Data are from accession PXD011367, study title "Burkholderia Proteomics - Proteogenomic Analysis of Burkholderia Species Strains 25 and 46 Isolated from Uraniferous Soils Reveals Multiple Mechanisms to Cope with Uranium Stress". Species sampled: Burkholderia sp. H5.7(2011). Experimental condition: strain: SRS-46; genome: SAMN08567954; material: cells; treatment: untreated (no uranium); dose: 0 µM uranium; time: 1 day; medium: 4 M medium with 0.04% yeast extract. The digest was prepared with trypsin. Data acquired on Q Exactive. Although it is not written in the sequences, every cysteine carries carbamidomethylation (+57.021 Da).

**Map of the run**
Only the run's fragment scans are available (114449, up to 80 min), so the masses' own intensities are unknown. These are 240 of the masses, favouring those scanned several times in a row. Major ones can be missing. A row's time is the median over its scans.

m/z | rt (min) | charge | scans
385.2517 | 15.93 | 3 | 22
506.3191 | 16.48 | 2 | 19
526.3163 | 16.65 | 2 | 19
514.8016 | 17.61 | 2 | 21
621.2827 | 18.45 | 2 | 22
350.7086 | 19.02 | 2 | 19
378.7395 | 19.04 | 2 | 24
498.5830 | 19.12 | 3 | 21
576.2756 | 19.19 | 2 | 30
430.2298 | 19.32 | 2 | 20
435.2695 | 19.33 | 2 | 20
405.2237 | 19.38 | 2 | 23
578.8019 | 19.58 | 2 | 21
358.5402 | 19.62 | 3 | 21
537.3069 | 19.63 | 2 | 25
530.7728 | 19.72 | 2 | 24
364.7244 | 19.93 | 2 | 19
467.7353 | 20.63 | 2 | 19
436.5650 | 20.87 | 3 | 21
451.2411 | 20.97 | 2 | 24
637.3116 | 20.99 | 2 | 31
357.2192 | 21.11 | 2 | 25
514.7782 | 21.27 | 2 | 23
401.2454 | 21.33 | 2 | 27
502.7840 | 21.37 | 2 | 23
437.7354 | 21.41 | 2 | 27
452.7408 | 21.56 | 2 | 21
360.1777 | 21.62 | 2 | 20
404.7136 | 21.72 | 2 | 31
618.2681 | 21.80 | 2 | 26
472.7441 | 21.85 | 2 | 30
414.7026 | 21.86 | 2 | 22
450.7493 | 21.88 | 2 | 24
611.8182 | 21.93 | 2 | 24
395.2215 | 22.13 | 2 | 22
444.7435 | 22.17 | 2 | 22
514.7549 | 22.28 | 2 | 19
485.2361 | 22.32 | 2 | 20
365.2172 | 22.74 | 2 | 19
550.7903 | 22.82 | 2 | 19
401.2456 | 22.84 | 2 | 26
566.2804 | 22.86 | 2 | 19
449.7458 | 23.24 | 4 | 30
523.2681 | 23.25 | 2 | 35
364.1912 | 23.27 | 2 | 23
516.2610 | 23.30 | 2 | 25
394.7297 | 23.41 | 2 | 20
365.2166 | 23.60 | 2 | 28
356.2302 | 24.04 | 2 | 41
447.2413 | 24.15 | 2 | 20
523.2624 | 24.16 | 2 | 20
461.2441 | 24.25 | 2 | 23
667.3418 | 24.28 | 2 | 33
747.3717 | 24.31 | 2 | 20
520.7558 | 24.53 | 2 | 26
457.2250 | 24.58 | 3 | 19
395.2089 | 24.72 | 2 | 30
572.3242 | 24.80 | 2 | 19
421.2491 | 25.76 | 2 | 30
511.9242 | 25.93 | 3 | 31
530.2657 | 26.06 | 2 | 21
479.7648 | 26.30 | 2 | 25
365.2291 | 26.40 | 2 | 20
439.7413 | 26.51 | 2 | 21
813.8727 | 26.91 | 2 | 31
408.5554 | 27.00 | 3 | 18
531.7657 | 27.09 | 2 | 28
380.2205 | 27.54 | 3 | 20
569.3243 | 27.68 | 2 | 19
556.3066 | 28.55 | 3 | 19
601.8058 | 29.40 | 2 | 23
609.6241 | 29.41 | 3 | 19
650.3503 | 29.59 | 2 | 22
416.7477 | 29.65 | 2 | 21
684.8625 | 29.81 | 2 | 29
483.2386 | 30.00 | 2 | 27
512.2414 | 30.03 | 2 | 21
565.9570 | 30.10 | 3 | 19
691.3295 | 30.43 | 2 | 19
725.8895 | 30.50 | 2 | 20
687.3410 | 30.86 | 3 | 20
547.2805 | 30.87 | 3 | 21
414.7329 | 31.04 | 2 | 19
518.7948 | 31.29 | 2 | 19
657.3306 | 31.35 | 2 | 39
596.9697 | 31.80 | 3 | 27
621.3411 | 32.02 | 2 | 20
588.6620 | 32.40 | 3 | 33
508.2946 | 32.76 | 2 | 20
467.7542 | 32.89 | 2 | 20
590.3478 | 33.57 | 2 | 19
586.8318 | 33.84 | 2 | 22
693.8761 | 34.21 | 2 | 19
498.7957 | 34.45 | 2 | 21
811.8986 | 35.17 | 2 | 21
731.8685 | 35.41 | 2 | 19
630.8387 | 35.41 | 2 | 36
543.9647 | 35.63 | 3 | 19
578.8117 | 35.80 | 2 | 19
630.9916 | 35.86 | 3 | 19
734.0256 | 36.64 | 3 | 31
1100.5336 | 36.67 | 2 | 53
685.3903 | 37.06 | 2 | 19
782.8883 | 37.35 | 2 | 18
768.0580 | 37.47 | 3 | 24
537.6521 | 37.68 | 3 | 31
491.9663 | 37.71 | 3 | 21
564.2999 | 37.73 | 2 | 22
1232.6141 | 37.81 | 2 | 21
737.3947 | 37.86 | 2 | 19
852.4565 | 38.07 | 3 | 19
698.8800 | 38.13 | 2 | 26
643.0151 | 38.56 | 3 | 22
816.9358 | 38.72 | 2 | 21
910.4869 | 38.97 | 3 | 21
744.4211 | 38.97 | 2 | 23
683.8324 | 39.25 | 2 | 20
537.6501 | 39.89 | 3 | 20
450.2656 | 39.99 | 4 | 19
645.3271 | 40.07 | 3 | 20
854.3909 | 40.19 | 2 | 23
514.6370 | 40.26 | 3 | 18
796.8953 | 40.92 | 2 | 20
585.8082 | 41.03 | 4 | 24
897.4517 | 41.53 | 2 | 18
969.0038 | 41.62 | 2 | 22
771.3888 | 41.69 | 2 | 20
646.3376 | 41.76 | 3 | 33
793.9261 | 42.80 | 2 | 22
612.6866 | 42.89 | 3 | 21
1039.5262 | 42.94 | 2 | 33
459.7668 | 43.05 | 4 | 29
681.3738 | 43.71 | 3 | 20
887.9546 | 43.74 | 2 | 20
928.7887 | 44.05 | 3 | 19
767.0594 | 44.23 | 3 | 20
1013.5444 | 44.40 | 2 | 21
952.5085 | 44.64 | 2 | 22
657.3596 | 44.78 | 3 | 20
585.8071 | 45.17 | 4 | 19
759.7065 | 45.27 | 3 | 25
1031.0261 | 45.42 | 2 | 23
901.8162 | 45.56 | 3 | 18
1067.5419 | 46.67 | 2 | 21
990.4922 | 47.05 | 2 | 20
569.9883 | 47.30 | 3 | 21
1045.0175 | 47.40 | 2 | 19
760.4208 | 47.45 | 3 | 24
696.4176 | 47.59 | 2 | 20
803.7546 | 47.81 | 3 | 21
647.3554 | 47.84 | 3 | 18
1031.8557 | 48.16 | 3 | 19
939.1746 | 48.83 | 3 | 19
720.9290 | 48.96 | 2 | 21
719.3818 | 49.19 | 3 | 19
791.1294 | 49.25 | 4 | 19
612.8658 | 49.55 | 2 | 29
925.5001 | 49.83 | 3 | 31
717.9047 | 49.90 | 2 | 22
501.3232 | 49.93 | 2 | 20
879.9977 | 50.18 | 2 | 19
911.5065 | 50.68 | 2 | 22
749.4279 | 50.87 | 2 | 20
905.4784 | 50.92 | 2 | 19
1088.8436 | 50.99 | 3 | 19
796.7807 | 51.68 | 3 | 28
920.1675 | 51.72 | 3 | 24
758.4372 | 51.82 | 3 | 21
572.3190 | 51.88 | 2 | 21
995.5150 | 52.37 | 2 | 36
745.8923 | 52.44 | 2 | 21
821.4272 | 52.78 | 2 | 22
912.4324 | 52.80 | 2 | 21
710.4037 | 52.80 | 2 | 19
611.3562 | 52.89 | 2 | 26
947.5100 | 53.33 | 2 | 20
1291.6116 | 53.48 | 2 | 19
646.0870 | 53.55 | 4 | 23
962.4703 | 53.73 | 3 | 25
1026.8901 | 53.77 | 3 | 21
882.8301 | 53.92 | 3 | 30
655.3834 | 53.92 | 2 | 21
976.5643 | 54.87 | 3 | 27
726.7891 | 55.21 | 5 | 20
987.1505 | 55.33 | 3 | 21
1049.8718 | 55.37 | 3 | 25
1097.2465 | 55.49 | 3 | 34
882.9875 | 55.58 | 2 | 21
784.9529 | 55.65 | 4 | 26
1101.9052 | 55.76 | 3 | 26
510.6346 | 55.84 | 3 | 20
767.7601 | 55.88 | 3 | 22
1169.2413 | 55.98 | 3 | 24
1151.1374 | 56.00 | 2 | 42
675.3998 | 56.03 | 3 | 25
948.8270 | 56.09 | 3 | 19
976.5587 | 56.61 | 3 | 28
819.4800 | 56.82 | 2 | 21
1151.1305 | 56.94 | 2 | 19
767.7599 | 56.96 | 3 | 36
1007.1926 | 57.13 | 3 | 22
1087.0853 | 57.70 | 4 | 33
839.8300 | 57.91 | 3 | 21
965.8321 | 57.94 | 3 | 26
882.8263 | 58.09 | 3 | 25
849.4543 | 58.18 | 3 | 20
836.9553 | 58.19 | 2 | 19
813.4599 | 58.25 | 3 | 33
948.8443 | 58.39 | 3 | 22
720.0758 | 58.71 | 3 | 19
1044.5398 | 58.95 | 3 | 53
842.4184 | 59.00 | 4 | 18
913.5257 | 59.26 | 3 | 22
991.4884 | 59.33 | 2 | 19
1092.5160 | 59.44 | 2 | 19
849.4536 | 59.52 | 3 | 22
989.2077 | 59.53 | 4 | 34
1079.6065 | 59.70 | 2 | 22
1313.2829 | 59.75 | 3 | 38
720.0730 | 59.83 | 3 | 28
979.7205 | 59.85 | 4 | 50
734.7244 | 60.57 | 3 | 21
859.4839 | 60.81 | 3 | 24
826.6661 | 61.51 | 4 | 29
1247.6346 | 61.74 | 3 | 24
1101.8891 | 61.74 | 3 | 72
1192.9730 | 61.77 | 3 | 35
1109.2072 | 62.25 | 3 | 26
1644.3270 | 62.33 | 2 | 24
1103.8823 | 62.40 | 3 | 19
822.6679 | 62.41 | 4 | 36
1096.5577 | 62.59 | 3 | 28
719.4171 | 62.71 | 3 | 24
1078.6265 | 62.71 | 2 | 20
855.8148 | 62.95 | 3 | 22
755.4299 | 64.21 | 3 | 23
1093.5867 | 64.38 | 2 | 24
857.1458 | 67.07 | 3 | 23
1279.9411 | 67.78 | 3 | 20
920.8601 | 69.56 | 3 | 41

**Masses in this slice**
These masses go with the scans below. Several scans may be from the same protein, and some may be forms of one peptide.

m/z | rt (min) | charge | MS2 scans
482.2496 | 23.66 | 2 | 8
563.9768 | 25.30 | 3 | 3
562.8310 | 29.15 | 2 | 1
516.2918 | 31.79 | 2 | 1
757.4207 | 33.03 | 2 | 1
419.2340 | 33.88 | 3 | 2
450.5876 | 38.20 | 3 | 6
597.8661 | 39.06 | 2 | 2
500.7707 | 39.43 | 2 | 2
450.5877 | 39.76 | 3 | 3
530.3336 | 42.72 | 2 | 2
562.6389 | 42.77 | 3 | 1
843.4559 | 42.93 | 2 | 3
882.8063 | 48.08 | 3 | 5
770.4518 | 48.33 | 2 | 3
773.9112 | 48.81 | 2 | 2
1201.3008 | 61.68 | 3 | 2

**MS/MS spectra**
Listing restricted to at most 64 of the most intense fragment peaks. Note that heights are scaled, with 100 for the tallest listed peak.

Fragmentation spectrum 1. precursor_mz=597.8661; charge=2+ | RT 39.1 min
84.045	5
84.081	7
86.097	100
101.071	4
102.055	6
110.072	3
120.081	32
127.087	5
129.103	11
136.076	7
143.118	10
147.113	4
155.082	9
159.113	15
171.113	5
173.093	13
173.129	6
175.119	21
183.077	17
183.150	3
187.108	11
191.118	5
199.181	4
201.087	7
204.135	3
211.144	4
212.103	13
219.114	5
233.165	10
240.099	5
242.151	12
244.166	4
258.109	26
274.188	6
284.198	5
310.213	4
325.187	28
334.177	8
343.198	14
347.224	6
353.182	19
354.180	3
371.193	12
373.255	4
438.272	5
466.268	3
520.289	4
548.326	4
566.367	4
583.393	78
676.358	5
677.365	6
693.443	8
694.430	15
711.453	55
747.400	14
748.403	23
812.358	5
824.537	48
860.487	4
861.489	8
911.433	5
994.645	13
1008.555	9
Annotation:
- 84.045: immonium E-H2O
- 86.097: immonium L/I
- 101.071: immonium Q
- 102.055: a1
- 143.118: int(GL-CO)
- 171.113: int(GL)
- 173.093: a2
- 175.119: y1
- 183.077: b2-H2O
- 183.150: int(PI-CO)
- 201.087: b2
- 211.144: int(PI)
- 240.099: b3-H2O
- 242.151: int(IQ)
- 258.109: b3
- 274.188: y2
- 284.198: int(GLI)
- 310.213: int(PIV)
- 343.198: a4
- 353.182: b4-H2O
- 371.193: b4
- 373.255: y3
- 438.272: int(QPIV)
- 466.268: b5-H2O
- 566.367: y5-NH3
- 583.393: y5
- 694.430: y6-NH3
- 711.453: y6
- 824.537: y7
- 994.645: y9
Proposed peptide: EAGLIQPIVVR
Chance of being right: 99%
Protein: Chromosome partitioning protein ParB (WK53_17090, A0AAW3N780, Burkholderia ubonensis)

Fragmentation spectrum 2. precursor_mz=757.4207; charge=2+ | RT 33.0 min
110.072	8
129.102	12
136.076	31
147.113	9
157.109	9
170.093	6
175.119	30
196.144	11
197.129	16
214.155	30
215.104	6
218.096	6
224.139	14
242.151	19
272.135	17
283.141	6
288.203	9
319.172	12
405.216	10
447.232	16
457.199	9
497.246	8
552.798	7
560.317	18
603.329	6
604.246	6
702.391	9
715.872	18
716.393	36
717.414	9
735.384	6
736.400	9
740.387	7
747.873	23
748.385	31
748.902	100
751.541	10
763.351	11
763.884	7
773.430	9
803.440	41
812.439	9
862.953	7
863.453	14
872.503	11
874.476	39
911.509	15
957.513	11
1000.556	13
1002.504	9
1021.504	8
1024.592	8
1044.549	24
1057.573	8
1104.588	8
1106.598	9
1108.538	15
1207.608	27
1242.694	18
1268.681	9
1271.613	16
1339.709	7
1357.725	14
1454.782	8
Annotation:
- 157.109: y1-H2O
- 175.119: y1
- 272.135: b2
- 283.141: int(QGP)
- 497.246: y5-NH3
- 603.329: b5
- 702.391: b6
- 748.902: prec-NH3++
- 773.430: b7
- 812.439: y8
- 872.503: b8
- 911.509: y9
- 1000.556: b9
- 1024.592: y10
- 1057.573: b10
- 1242.694: y12
- 1268.681: b12
- 1339.709: b13
- 1357.725: y13
Proposed peptide: RDFAIVAVQGPNAR
Chance of being right: 99%
Protein: Aminomethyltransferase (gcvT, A0A0J5WT39, Burkholderia cepacia)

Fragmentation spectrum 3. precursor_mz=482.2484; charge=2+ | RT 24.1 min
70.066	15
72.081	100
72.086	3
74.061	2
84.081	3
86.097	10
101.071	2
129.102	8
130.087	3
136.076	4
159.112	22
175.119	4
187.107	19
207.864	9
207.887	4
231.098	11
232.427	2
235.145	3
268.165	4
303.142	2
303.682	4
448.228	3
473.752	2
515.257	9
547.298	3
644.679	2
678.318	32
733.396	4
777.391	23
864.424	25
Annotation:
- 70.066: immonium P
- 72.081: immonium V
- 101.071: immonium Q
- 136.076: immonium Y
- 159.112: a2
- 187.107: b2
- 231.098: y2
- 268.165: b3-H2O
- 448.228: int(YRQ)
- 515.257: y4
- 547.298: int(VYRQ)
- 678.318: y5
- 733.396: b6
- 777.391: y6
- 864.424: y7
Proposed peptide: VSVYRQPD
Chance of being right: 99%
Protein: Tyrosinase (WK57_22435, A0A106UV91, Burkholderia ubonensis)

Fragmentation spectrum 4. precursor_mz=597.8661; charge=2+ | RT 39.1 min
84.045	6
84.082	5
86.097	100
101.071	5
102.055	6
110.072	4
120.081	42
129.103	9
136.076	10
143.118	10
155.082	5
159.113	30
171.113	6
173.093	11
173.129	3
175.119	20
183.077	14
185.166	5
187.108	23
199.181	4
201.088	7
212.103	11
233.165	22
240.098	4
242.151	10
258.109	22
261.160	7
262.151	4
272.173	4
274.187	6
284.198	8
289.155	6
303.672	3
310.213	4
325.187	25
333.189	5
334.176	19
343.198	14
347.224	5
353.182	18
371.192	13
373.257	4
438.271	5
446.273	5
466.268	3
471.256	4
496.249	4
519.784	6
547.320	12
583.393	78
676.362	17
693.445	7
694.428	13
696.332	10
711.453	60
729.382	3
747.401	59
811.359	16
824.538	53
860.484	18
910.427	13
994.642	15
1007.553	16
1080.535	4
The same precursor as scan 1 and at about the same time. Shared peaks include scan 1's b4, y1, y2, y3, y5, y6, y7 and y9.
Annotation:
- 84.045: immonium E-H2O
- 86.097: immonium L/I
- 101.071: immonium Q
- 102.055: a1
- 143.118: int(GL-CO)
- 171.113: int(GL)
- 173.093: a2
- 175.119: y1
- 183.077: b2-H2O
- 201.088: b2
- 240.098: b3-H2O
- 242.151: int(IQ)
- 258.109: b3
- 274.187: y2
- 284.198: int(GLI)
- 310.213: int(PIV)
- 343.198: a4
- 353.182: b4-H2O
- 371.192: b4
- 373.257: y3
- 438.271: int(QPIV)
- 466.268: b5-H2O
- 583.393: y5
- 694.428: y6-NH3
- 711.453: y6
- 824.538: y7
- 994.642: y9
Proposed peptide: EAGLIQPIVVR
Chance of being right: 99%
Protein: Chromosome partitioning protein ParB (WK53_17090, A0AAW3N780, Burkholderia ubonensis)

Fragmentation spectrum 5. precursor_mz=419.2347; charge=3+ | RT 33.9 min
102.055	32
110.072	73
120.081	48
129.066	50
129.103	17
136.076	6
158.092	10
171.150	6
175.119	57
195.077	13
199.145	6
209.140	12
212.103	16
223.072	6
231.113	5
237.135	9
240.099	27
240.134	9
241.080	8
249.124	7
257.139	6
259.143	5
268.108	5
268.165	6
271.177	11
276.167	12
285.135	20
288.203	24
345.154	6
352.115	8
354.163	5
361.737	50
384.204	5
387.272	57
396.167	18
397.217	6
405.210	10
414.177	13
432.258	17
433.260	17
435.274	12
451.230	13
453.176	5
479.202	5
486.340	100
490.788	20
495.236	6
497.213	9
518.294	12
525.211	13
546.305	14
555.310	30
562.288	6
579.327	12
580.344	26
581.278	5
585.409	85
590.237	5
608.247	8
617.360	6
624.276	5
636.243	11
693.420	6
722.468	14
Annotation:
- 102.055: a1
- 110.072: immonium H
- 120.081: immonium F
- 158.092: y1-NH3
- 171.150: int(VV-CO)
- 175.119: y1
- 199.145: int(VV)
- 209.140: int(HV-CO)
- 237.135: int(HV)
- 240.099: b2-H2O
- 241.080: b2-NH3
- 257.139: int(FH-CO)
- 271.177: y2-NH3
- 285.135: int(FH)
- 288.203: y2
- 361.737: y6++
- 384.204: int(FHV)
- 387.272: y3
- 396.167: int(EFH-H2O)
- 414.177: int(EFH)
- 435.274: y7++
- 486.340: y4
- 490.788: y8-H2O++
- 555.310: y9-NH3++
- 585.409: y5
- 722.468: y6
Proposed peptide: EQEFHVVVLR
Chance of being right: 99%
Protein: DUF2169 domain-containing protein (E3D37_24100, A0AAX2RIH1, Burkholderia cepacia)

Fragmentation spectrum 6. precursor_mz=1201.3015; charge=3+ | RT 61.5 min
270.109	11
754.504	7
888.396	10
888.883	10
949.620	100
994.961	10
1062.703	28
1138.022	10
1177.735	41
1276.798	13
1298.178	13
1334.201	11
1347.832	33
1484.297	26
Annotation: no ion series assigned
Proposed peptide: unknown

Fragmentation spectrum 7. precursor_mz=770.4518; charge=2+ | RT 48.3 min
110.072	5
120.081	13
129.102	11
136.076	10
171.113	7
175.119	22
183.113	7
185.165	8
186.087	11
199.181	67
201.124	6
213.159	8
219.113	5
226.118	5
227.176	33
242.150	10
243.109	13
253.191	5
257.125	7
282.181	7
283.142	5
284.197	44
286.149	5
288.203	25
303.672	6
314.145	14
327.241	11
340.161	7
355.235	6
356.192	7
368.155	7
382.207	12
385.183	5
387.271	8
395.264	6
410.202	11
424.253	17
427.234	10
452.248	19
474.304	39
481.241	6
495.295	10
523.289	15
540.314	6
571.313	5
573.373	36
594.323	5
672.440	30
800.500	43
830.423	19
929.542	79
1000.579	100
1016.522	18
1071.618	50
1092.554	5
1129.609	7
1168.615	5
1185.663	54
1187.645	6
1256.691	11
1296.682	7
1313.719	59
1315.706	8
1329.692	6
Annotation:
- 171.113: int(LG)
- 175.119: y1
- 185.165: int(VL-CO)
- 186.087: int(AN)
- 199.181: a2
- 213.159: int(VL)
- 227.176: b2
- 242.150: int(LGA)
- 243.109: int(GAN)
- 257.125: int(ANA)
- 284.197: b3
- 288.203: y2
- 314.145: int(GANA)
- 327.241: a4
- 355.235: b4
- 356.192: int(LGAN)
- 387.271: y3
- 452.248: b5-NH3
- 474.304: y4
- 523.289: b6-NH3
- 540.314: b6
- 573.373: y5
- 594.323: b7-NH3
- 672.440: y6
- 800.500: y7
- 929.542: y8
- 1000.579: y9
- 1071.618: y10
- 1185.663: y11
- 1256.691: y12
- 1296.682: y13-NH3
- 1313.719: y13
Proposed peptide: LLGANAAEQVVSVLR
Chance of being right: 99%
Protein: Chromosome partitioning protein ParB (WK53_17090, A0AAW3N780, Burkholderia ubonensis)

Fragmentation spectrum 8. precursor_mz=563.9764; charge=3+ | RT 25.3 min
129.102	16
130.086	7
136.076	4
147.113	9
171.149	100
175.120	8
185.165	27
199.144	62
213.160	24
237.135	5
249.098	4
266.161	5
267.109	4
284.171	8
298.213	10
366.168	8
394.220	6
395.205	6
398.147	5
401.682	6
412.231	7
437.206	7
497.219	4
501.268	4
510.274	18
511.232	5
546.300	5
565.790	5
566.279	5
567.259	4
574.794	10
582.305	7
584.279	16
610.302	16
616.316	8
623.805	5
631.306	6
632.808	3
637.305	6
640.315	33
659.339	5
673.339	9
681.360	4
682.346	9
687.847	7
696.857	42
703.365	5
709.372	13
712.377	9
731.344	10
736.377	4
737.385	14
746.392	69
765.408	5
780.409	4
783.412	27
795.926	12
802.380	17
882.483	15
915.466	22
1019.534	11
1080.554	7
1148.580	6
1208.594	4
Annotation:
- 129.102: y1-H2O
- 130.086: y1-NH3
- 147.113: y1
- 171.149: a2
- 185.165: int(VL-CO)
- 199.144: b2
- 213.160: int(VL)
- 237.135: int(HV)
- 249.098: int(EH-H2O)
- 266.161: y2-H2O
- 267.109: int(EH)
- 284.171: y2
- 298.213: b3
- 394.220: y3-H2O
- 395.205: y3-NH3
- 398.147: int(MEH)
- 412.231: y3
- 497.219: int(MEHV)
- 501.268: y9-H2O++
- 510.274: y9++
- 511.232: int(LMEH)
- 565.790: y10-H2O++
- 567.259: y5-NH3
- 574.794: y10++
- 584.279: y5
- 631.306: y11-H2O++
- 640.315: y11++
- 687.847: y12-H2O++
- 696.857: y12++
- 712.377: y6
- 737.385: y13-H2O++
- 746.392: y13++
- 765.408: y7-H2O
- 783.412: y7
- 795.926: y14++
- 882.483: y8
- 1019.534: y9
- 1148.580: y10
Proposed peptide: VVVLMEHVAKGDQHK
Chance of being right: 99%
Protein: Succinyl-CoA--3-ketoacid-CoA transferase (WI38_21610, A0A102LKU0, Burkholderia ubonensis)

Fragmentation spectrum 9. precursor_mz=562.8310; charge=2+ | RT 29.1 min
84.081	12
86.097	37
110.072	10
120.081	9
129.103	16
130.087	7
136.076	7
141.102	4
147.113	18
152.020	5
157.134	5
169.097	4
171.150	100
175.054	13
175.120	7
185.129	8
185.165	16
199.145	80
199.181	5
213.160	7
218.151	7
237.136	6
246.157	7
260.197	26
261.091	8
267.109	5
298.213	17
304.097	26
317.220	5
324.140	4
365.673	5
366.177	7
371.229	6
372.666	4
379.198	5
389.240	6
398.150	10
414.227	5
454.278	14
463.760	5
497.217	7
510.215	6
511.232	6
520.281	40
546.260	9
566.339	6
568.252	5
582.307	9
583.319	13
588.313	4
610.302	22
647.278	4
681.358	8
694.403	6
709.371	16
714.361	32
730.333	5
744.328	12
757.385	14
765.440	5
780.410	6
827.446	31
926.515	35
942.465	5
Against scan 8, the neutral mass is about 565.26 Da lighter. Recurring here: that scan's b2, b3 and y1. Moved by the same mass, divided by the ion's charge: that scan's y7 to 218.151 (y2 here), y8 to 317.220 (y3 here), y9 to 454.278 (y4 here), y10 to 583.319 (y5 here), y12++ to 414.227 (y7++ here).
Annotation:
- 84.081: immonium K-NH3
- 86.097: immonium L/I
- 110.072: immonium H
- 129.103: y1-H2O
- 130.087: y1-NH3
- 147.113: y1
- 171.150: a2
- 185.165: int(VL-CO)
- 199.145: b2
- 213.160: int(VL)
- 218.151: y2
- 237.136: int(HV)
- 261.091: int(ME)
- 267.109: int(EH)
- 298.213: b3
- 317.220: y3
- 366.177: int(EHV)
- 398.150: int(MEH)
- 414.227: y7++
- 454.278: y4
- 463.760: y8++
- 497.217: int(MEHV)
- 511.232: int(LMEH)
- 583.319: y5
- 714.361: y6
- 827.446: y7
- 926.515: y8
Proposed peptide: VVVLMEHVAK
Chance of being right: 99%
Protein: Succinyl-CoA--3-ketoacid-CoA transferase (WI38_21610, A0A102LKU0, Burkholderia ubonensis)

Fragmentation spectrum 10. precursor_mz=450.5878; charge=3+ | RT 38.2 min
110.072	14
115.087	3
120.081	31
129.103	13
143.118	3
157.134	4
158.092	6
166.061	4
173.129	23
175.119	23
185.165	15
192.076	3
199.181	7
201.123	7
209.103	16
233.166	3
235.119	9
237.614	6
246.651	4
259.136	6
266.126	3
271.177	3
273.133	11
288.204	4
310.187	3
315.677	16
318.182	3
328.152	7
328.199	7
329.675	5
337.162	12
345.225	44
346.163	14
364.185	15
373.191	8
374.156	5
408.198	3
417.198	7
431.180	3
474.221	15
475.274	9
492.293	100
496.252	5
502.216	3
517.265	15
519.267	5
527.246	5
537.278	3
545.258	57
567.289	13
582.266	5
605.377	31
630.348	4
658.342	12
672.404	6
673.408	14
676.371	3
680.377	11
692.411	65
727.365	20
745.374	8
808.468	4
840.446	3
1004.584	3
Annotation: no ion series assigned
Proposed peptide: not identified

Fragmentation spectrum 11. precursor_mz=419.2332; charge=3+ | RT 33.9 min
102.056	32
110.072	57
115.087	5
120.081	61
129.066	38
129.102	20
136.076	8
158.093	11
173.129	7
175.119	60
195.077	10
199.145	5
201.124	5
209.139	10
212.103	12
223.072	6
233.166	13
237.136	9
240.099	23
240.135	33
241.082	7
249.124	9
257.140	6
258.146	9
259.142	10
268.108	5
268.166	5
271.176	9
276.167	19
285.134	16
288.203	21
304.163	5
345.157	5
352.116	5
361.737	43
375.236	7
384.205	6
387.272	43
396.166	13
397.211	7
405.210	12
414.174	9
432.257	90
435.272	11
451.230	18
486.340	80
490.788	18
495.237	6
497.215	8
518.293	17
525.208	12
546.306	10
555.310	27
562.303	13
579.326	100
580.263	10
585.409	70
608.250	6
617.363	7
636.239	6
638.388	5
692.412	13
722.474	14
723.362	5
The same precursor as scan 5 and at about the same time. Recurring here: scan 5's y1, y2, y3, y4, y5, y6, y6++ and y7++.
Annotation:
- 102.056: a1
- 110.072: immonium H
- 120.081: immonium F
- 158.093: y1-NH3
- 175.119: y1
- 199.145: int(VV)
- 209.139: int(HV-CO)
- 237.136: int(HV)
- 240.099: b2-H2O
- 241.082: b2-NH3
- 257.140: int(FH-CO)
- 271.176: y2-NH3
- 285.134: int(FH)
- 288.203: y2
- 361.737: y6++
- 384.205: int(FHV)
- 387.272: y3
- 435.272: y7++
- 486.340: y4
- 490.788: y8-H2O++
- 555.310: y9-NH3++
- 585.409: y5
- 722.474: y6
Proposed peptide: EQEFHVVVLR
Chance of being right: 99%
Protein: DUF2169 domain-containing protein (E3D37_24100, A0AAX2RIH1, Burkholderia cepacia)

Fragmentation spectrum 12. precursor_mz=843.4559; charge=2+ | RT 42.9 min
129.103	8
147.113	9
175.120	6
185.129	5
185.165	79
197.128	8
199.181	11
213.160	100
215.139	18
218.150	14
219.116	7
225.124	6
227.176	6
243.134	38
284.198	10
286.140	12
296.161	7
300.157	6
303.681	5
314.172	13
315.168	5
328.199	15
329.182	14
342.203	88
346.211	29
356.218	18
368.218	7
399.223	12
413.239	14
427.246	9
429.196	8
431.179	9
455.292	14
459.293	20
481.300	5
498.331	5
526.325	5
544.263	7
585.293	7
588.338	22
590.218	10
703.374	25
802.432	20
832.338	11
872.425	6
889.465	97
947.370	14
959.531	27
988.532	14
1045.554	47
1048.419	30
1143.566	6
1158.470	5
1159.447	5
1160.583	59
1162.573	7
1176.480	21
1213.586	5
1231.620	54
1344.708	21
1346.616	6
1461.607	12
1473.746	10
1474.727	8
Annotation:
- 129.103: y1-H2O
- 147.113: y1
- 185.129: int(LA)
- 185.165: a2
- 213.160: b2
- 215.139: int(IE-CO)
- 218.150: y2
- 225.124: int(IE-H2O)
- 243.134: int(IE)
- 296.161: int(ELA-H2O)
- 300.157: int(LAD)
- 314.172: int(ELA)
- 328.199: y3-H2O
- 329.182: y3-NH3
- 342.203: b3
- 346.211: y3
- 356.218: int(IEL)
- 429.196: int(ELAD)
- 431.179: int(SVDE)
- 455.292: b4
- 459.293: y4
- 498.331: a5
- 526.325: b5
- 588.338: y5
- 802.432: y7
- 889.465: y8
- 988.532: y9
- 1045.554: y10
- 1143.566: y11-NH3
- 1160.583: y11
- 1231.620: y12
- 1344.708: y13
- 1473.746: y14
Proposed peptide: VIELADGVSVDEIQAK
Chance of being right: 99%
Protein: Succinyl-CoA--3-ketoacid-CoA transferase (WI38_21610, A0A102LKU0, Burkholderia ubonensis)

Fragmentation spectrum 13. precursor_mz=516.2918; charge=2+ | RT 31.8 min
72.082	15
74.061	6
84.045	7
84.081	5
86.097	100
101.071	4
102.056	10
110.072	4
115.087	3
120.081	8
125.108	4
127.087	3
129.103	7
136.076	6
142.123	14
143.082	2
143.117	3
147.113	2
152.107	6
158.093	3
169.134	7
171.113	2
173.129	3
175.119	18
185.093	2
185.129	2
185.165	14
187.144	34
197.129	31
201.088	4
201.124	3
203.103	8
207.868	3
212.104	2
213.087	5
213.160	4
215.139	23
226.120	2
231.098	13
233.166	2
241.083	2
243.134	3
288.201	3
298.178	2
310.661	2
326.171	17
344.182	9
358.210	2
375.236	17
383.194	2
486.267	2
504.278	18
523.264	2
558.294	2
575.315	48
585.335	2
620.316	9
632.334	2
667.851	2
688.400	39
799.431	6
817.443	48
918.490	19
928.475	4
Annotation:
- 74.061: immonium T
- 84.045: immonium E-H2O
- 86.097: immonium L/I
- 102.056: immonium E
- 158.093: y1-NH3
- 173.129: int(SI-CO)
- 175.119: y1
- 185.129: int(LA)
- 187.144: a2
- 197.129: b2-H2O
- 201.088: int(AE)
- 201.124: int(SI)
- 203.103: int(TE-CO)
- 213.087: int(TE-H2O)
- 215.139: b2
- 231.098: int(TE)
- 243.134: int(EL)
- 288.201: y2
- 326.171: b3-H2O
- 344.182: b3
- 358.210: y3-NH3
- 375.236: y3
- 486.267: y4-H2O
- 504.278: y4
- 558.294: y5-NH3
- 575.315: y5
- 688.400: y6
- 799.431: y7-H2O
- 817.443: y7
- 918.490: y8
Proposed peptide: LTELAESIR
Chance of being right: 99%
Protein: Chromosome partitioning protein ParB (WK53_17090, A0AAW3N780, Burkholderia ubonensis)

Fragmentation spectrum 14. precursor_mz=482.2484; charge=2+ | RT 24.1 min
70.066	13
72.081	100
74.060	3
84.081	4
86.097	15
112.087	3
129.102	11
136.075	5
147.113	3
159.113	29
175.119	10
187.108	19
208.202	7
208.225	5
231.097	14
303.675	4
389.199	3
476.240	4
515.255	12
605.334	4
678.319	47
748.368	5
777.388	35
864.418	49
The same precursor as scan 3 and at about the same time. The peaks in common include that scan's b2, y2, y4, y5, y6 and y7.
Annotation:
- 70.066: immonium P
- 72.081: immonium V
- 112.087: immonium R-NH3
- 136.075: immonium Y
- 159.113: a2
- 187.108: b2
- 231.097: y2
- 389.199: y6++
- 515.255: y4
- 605.334: b5
- 678.319: y5
- 777.388: y6
- 864.418: y7
Proposed peptide: VSVYRQPD
Chance of being right: 99%
Protein: Tyrosinase (WK57_22435, A0A106UV91, Burkholderia ubonensis)

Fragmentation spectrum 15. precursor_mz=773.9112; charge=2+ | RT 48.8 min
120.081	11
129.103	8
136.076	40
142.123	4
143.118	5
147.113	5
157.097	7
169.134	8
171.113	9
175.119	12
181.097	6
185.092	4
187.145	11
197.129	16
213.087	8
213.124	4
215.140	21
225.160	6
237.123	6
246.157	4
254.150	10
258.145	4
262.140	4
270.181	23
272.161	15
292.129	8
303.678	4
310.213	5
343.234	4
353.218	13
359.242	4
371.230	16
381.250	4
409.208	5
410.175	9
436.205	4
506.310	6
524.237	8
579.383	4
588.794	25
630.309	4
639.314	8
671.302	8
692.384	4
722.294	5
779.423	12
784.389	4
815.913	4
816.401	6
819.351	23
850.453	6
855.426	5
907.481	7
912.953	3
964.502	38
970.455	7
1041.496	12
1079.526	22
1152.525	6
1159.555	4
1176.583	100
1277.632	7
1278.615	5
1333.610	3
Annotation: no ion series assigned
Proposed peptide: none found
Some peaks fit a peptide that may have been co-isolated: ITYQADALFDFDK, 2+, precursor 773.88. Ions: y1 147.113, b2 215.140, y2 262.140, y3 409.208, y4 524.237, y5 671.302, y6 784.389, y7 855.426, y8 970.455, y9 1041.496

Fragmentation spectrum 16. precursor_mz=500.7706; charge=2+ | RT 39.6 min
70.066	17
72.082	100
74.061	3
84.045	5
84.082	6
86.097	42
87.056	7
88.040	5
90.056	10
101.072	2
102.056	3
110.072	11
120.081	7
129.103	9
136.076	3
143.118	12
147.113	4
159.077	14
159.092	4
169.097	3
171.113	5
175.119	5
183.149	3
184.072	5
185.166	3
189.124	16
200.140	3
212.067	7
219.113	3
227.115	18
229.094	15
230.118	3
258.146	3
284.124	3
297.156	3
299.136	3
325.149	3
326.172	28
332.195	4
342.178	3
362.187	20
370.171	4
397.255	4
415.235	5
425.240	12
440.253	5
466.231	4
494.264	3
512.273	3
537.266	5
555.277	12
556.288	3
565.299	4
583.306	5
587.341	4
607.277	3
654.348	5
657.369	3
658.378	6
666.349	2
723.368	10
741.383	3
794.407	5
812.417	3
Annotation:
- 70.066: immonium P
- 72.082: immonium V
- 74.061: a1
- 86.097: immonium L/I
- 88.040: immonium D
- 90.056: y1
- 159.077: b2
- 169.097: int(AP)
- 171.113: y2-H2O
- 189.124: y2
- 230.118: b3
- 258.146: int(VSA)
- 326.172: int(PLD)
- 425.240: int(PLDV)
- 440.253: b5
- 512.273: int(PLDVS)
- 537.266: b6-H2O
- 555.277: b6
- 654.348: b7
- 723.368: b8-H2O
- 741.383: b8
- 794.407: b9-H2O
- 812.417: b9
Proposed peptide: TGAPLDVSAVA
Chance of being right: 99%
Protein: Succinyl-CoA--3-ketoacid-CoA transferase (WI38_21610, A0A102LKU0, Burkholderia ubonensis)

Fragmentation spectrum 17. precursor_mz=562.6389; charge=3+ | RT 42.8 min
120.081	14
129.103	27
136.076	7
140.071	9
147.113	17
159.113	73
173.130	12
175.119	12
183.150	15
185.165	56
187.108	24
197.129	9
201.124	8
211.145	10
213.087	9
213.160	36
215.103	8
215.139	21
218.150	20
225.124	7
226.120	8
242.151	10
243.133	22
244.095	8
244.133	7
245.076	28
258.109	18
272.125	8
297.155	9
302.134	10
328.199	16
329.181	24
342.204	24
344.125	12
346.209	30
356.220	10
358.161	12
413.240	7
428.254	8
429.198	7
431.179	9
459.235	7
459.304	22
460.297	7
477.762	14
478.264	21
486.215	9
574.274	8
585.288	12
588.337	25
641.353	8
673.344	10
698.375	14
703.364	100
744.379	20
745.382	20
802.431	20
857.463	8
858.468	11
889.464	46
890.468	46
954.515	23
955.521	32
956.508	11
The same neutral mass as scan 12, at another charge and at about the same time. The peaks in common include scan 12's b2, b3, y1, y2, y3, y5, y7 and y8.
Annotation:
- 129.103: y1-H2O
- 147.113: y1
- 185.165: a2
- 201.124: y2-NH3
- 213.160: b2
- 218.150: y2
- 244.095: int(ADG)
- 272.125: int(DGV)
- 302.134: int(SVD)
- 328.199: y3-H2O
- 329.181: y3-NH3
- 342.204: b3
- 346.209: y3
- 356.220: int(IEL)
- 358.161: int(DEI)
- 429.198: int(ELAD)
- 431.179: int(SVDE)
- 588.337: y5
- 641.353: b6
- 698.375: b7
- 703.364: y6
- 802.431: y7
- 889.464: y8
- 890.468: y8 13C
Proposed peptide: VIELADGVSVDEIQAK
Chance of being right: 99%
Protein: Succinyl-CoA--3-ketoacid-CoA transferase (WI38_21610, A0A102LKU0, Burkholderia ubonensis)

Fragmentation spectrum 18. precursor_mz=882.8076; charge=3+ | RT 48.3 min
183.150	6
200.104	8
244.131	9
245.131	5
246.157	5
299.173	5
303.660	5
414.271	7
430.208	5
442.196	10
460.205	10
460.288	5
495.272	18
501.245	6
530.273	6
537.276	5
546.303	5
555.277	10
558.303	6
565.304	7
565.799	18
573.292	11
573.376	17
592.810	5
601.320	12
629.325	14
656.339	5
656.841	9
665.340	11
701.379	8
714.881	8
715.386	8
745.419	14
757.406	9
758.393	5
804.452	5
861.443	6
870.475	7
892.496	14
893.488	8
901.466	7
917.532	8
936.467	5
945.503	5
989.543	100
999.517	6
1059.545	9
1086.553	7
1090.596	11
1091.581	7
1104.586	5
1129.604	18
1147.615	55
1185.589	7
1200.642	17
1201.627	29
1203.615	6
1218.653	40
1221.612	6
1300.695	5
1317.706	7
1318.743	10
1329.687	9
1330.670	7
Annotation:
- 200.104: int(AQ)
- 244.131: b3
- 245.131: int(PF)
- 246.157: y2
- 299.173: int(AQV)
- 430.208: int(PFNA)
- 442.196: b5-H2O
- 460.205: b5
- 460.288: y4
- 495.272: y9++
- 501.245: int(PFNAA)
- 530.273: b10++
- 537.276: y10-NH3++
- 555.277: b6-H2O
- 565.304: y11-H2O++
- 565.799: b11++
- 573.292: b6
- 573.376: y5
- 592.810: b12-NH3++
- 601.320: b12++
- 656.339: b13-H2O++
- 656.841: b13-NH3++
- 665.340: b13++
- 701.379: b7
- 714.881: b14++
- 715.386: b14++ 13C
- 745.419: y7
- 892.496: y8
- 945.503: b9
- 989.543: y9
- 1059.545: b10
- 1090.596: y10
- 1129.604: y11-H2O
- 1147.615: y11
- 1200.642: y12-H2O
- 1201.627: b12
- 1218.653: y12
- 1300.695: y13-NH3
- 1317.706: y13
- 1329.687: b13
Proposed peptide: AATSELKPFNAAQVAGTPFGDLTIAR
Chance of being right: 99%
Protein: Aminomethyltransferase (gcvT, A0A0J5WT39, Burkholderia cepacia)

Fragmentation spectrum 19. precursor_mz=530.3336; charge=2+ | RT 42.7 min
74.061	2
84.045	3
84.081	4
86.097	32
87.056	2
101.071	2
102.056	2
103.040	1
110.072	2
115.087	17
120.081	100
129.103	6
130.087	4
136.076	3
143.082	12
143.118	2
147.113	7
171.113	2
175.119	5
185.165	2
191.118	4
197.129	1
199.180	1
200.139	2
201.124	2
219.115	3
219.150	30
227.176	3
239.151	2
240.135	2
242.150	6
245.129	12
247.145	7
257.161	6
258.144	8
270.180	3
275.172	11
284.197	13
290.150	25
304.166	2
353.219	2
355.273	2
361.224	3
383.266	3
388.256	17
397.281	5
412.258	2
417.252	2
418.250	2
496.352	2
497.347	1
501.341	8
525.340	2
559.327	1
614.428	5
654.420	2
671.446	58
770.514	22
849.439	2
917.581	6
Annotation:
- 84.045: immonium Q-NH3
- 84.081: immonium K-NH3
- 86.097: immonium L/I
- 101.071: immonium Q
- 115.087: a2
- 120.081: immonium F
- 129.103: y1-H2O
- 130.087: y1-NH3
- 143.082: b2
- 143.118: int(GL-CO)
- 147.113: y1
- 171.113: int(GL)
- 191.118: int(AF-CO)
- 199.180: int(LI-CO)
- 219.115: int(AF)
- 219.150: int(FV-CO)
- 227.176: int(LI)
- 242.150: int(LQ)
- 247.145: int(FV)
- 257.161: y2-H2O
- 258.144: y2-NH3
- 270.180: int(VGL)
- 275.172: y2
- 284.197: int(GLI)
- 290.150: b3
- 304.166: int(FVG)
- 383.266: int(VGLI)
- 388.256: y3
- 397.281: int(GLIL)
- 417.252: int(FVGL)
- 501.341: y4
- 559.327: b6
- 614.428: y5
- 654.420: y6-NH3
- 671.446: y6
- 770.514: y7
- 917.581: y8
Proposed peptide: AAFVGLILQK
Chance of being right: 99%
Protein: Aminomethyltransferase (gcvT, A0A0J5WT39, Burkholderia cepacia)

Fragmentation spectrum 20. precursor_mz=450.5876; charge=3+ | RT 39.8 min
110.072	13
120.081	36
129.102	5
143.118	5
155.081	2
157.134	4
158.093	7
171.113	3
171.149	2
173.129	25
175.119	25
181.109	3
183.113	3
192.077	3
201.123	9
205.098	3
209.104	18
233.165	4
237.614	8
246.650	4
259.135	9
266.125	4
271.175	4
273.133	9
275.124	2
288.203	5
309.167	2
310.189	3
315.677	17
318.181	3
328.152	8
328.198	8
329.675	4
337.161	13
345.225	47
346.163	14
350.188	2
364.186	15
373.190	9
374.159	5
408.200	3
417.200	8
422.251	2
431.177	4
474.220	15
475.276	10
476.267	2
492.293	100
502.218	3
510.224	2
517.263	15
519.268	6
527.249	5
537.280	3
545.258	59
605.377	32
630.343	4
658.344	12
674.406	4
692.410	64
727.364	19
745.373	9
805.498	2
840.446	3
Annotation: no ion series assigned
Proposed peptide: no confident match

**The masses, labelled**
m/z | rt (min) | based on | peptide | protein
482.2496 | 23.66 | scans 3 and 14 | VSVYRQPD | Tyrosinase (A0A106UV91)
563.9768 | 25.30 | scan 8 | VVVLMEHVAKGDQHK | Succinyl-CoA--3-ketoacid-CoA transferase (A0A102LKU0)
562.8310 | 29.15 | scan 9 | VVVLMEHVAK | Succinyl-CoA--3-ketoacid-CoA transferase (A0A102LKU0)
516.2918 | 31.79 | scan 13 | LTELAESIR | Chromosome partitioning protein ParB (A0AAW3N780)
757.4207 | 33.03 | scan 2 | RDFAIVAVQGPNAR | gcvT
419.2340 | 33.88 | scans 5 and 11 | EQEFHVVVLR | DUF2169 domain-containing protein (A0AAX2RIH1)
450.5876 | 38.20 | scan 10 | unlabelled | -
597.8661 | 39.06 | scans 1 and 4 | EAGLIQPIVVR | Chromosome partitioning protein ParB (A0AAW3N780)
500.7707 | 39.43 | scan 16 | TGAPLDVSAVA | Succinyl-CoA--3-ketoacid-CoA transferase (A0A102LKU0)
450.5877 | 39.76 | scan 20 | unlabelled | -
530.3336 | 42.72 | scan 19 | AAFVGLILQK | gcvT
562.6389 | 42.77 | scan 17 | VIELADGVSVDEIQAK | Succinyl-CoA--3-ketoacid-CoA transferase (A0A102LKU0)
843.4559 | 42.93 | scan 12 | VIELADGVSVDEIQAK | Succinyl-CoA--3-ketoacid-CoA transferase (A0A102LKU0)
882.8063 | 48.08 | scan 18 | AATSELKPFNAAQVAGTPFGDLTIAR | gcvT
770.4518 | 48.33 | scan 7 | LLGANAAEQVVSVLR | Chromosome partitioning protein ParB (A0AAW3N780)
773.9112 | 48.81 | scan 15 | unlabelled | -
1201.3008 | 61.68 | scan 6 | unlabelled | -

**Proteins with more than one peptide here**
- Scans 1, 4, 7 and 13: 3 peptides of Chromosome partitioning protein ParB (WK53_17090, A0AAW3N780, Burkholderia ubonensis). These scans cover residues 83-102 and 210-224 of its 322 residues.
- Scans 2, 18 and 19: 3 peptides of Aminomethyltransferase (gcvT, A0A0J5WT39, Burkholderia cepacia). These scans cover residues 144-157, 169-194 and 284-293 of its 372 residues.
- Scans 8, 9, 12, 16 and 17: 4 peptides of Succinyl-CoA--3-ketoacid-CoA transferase (WI38_21610, A0A102LKU0, Burkholderia ubonensis). These scans cover residues 139-153 and 187-213 of its 213 residues.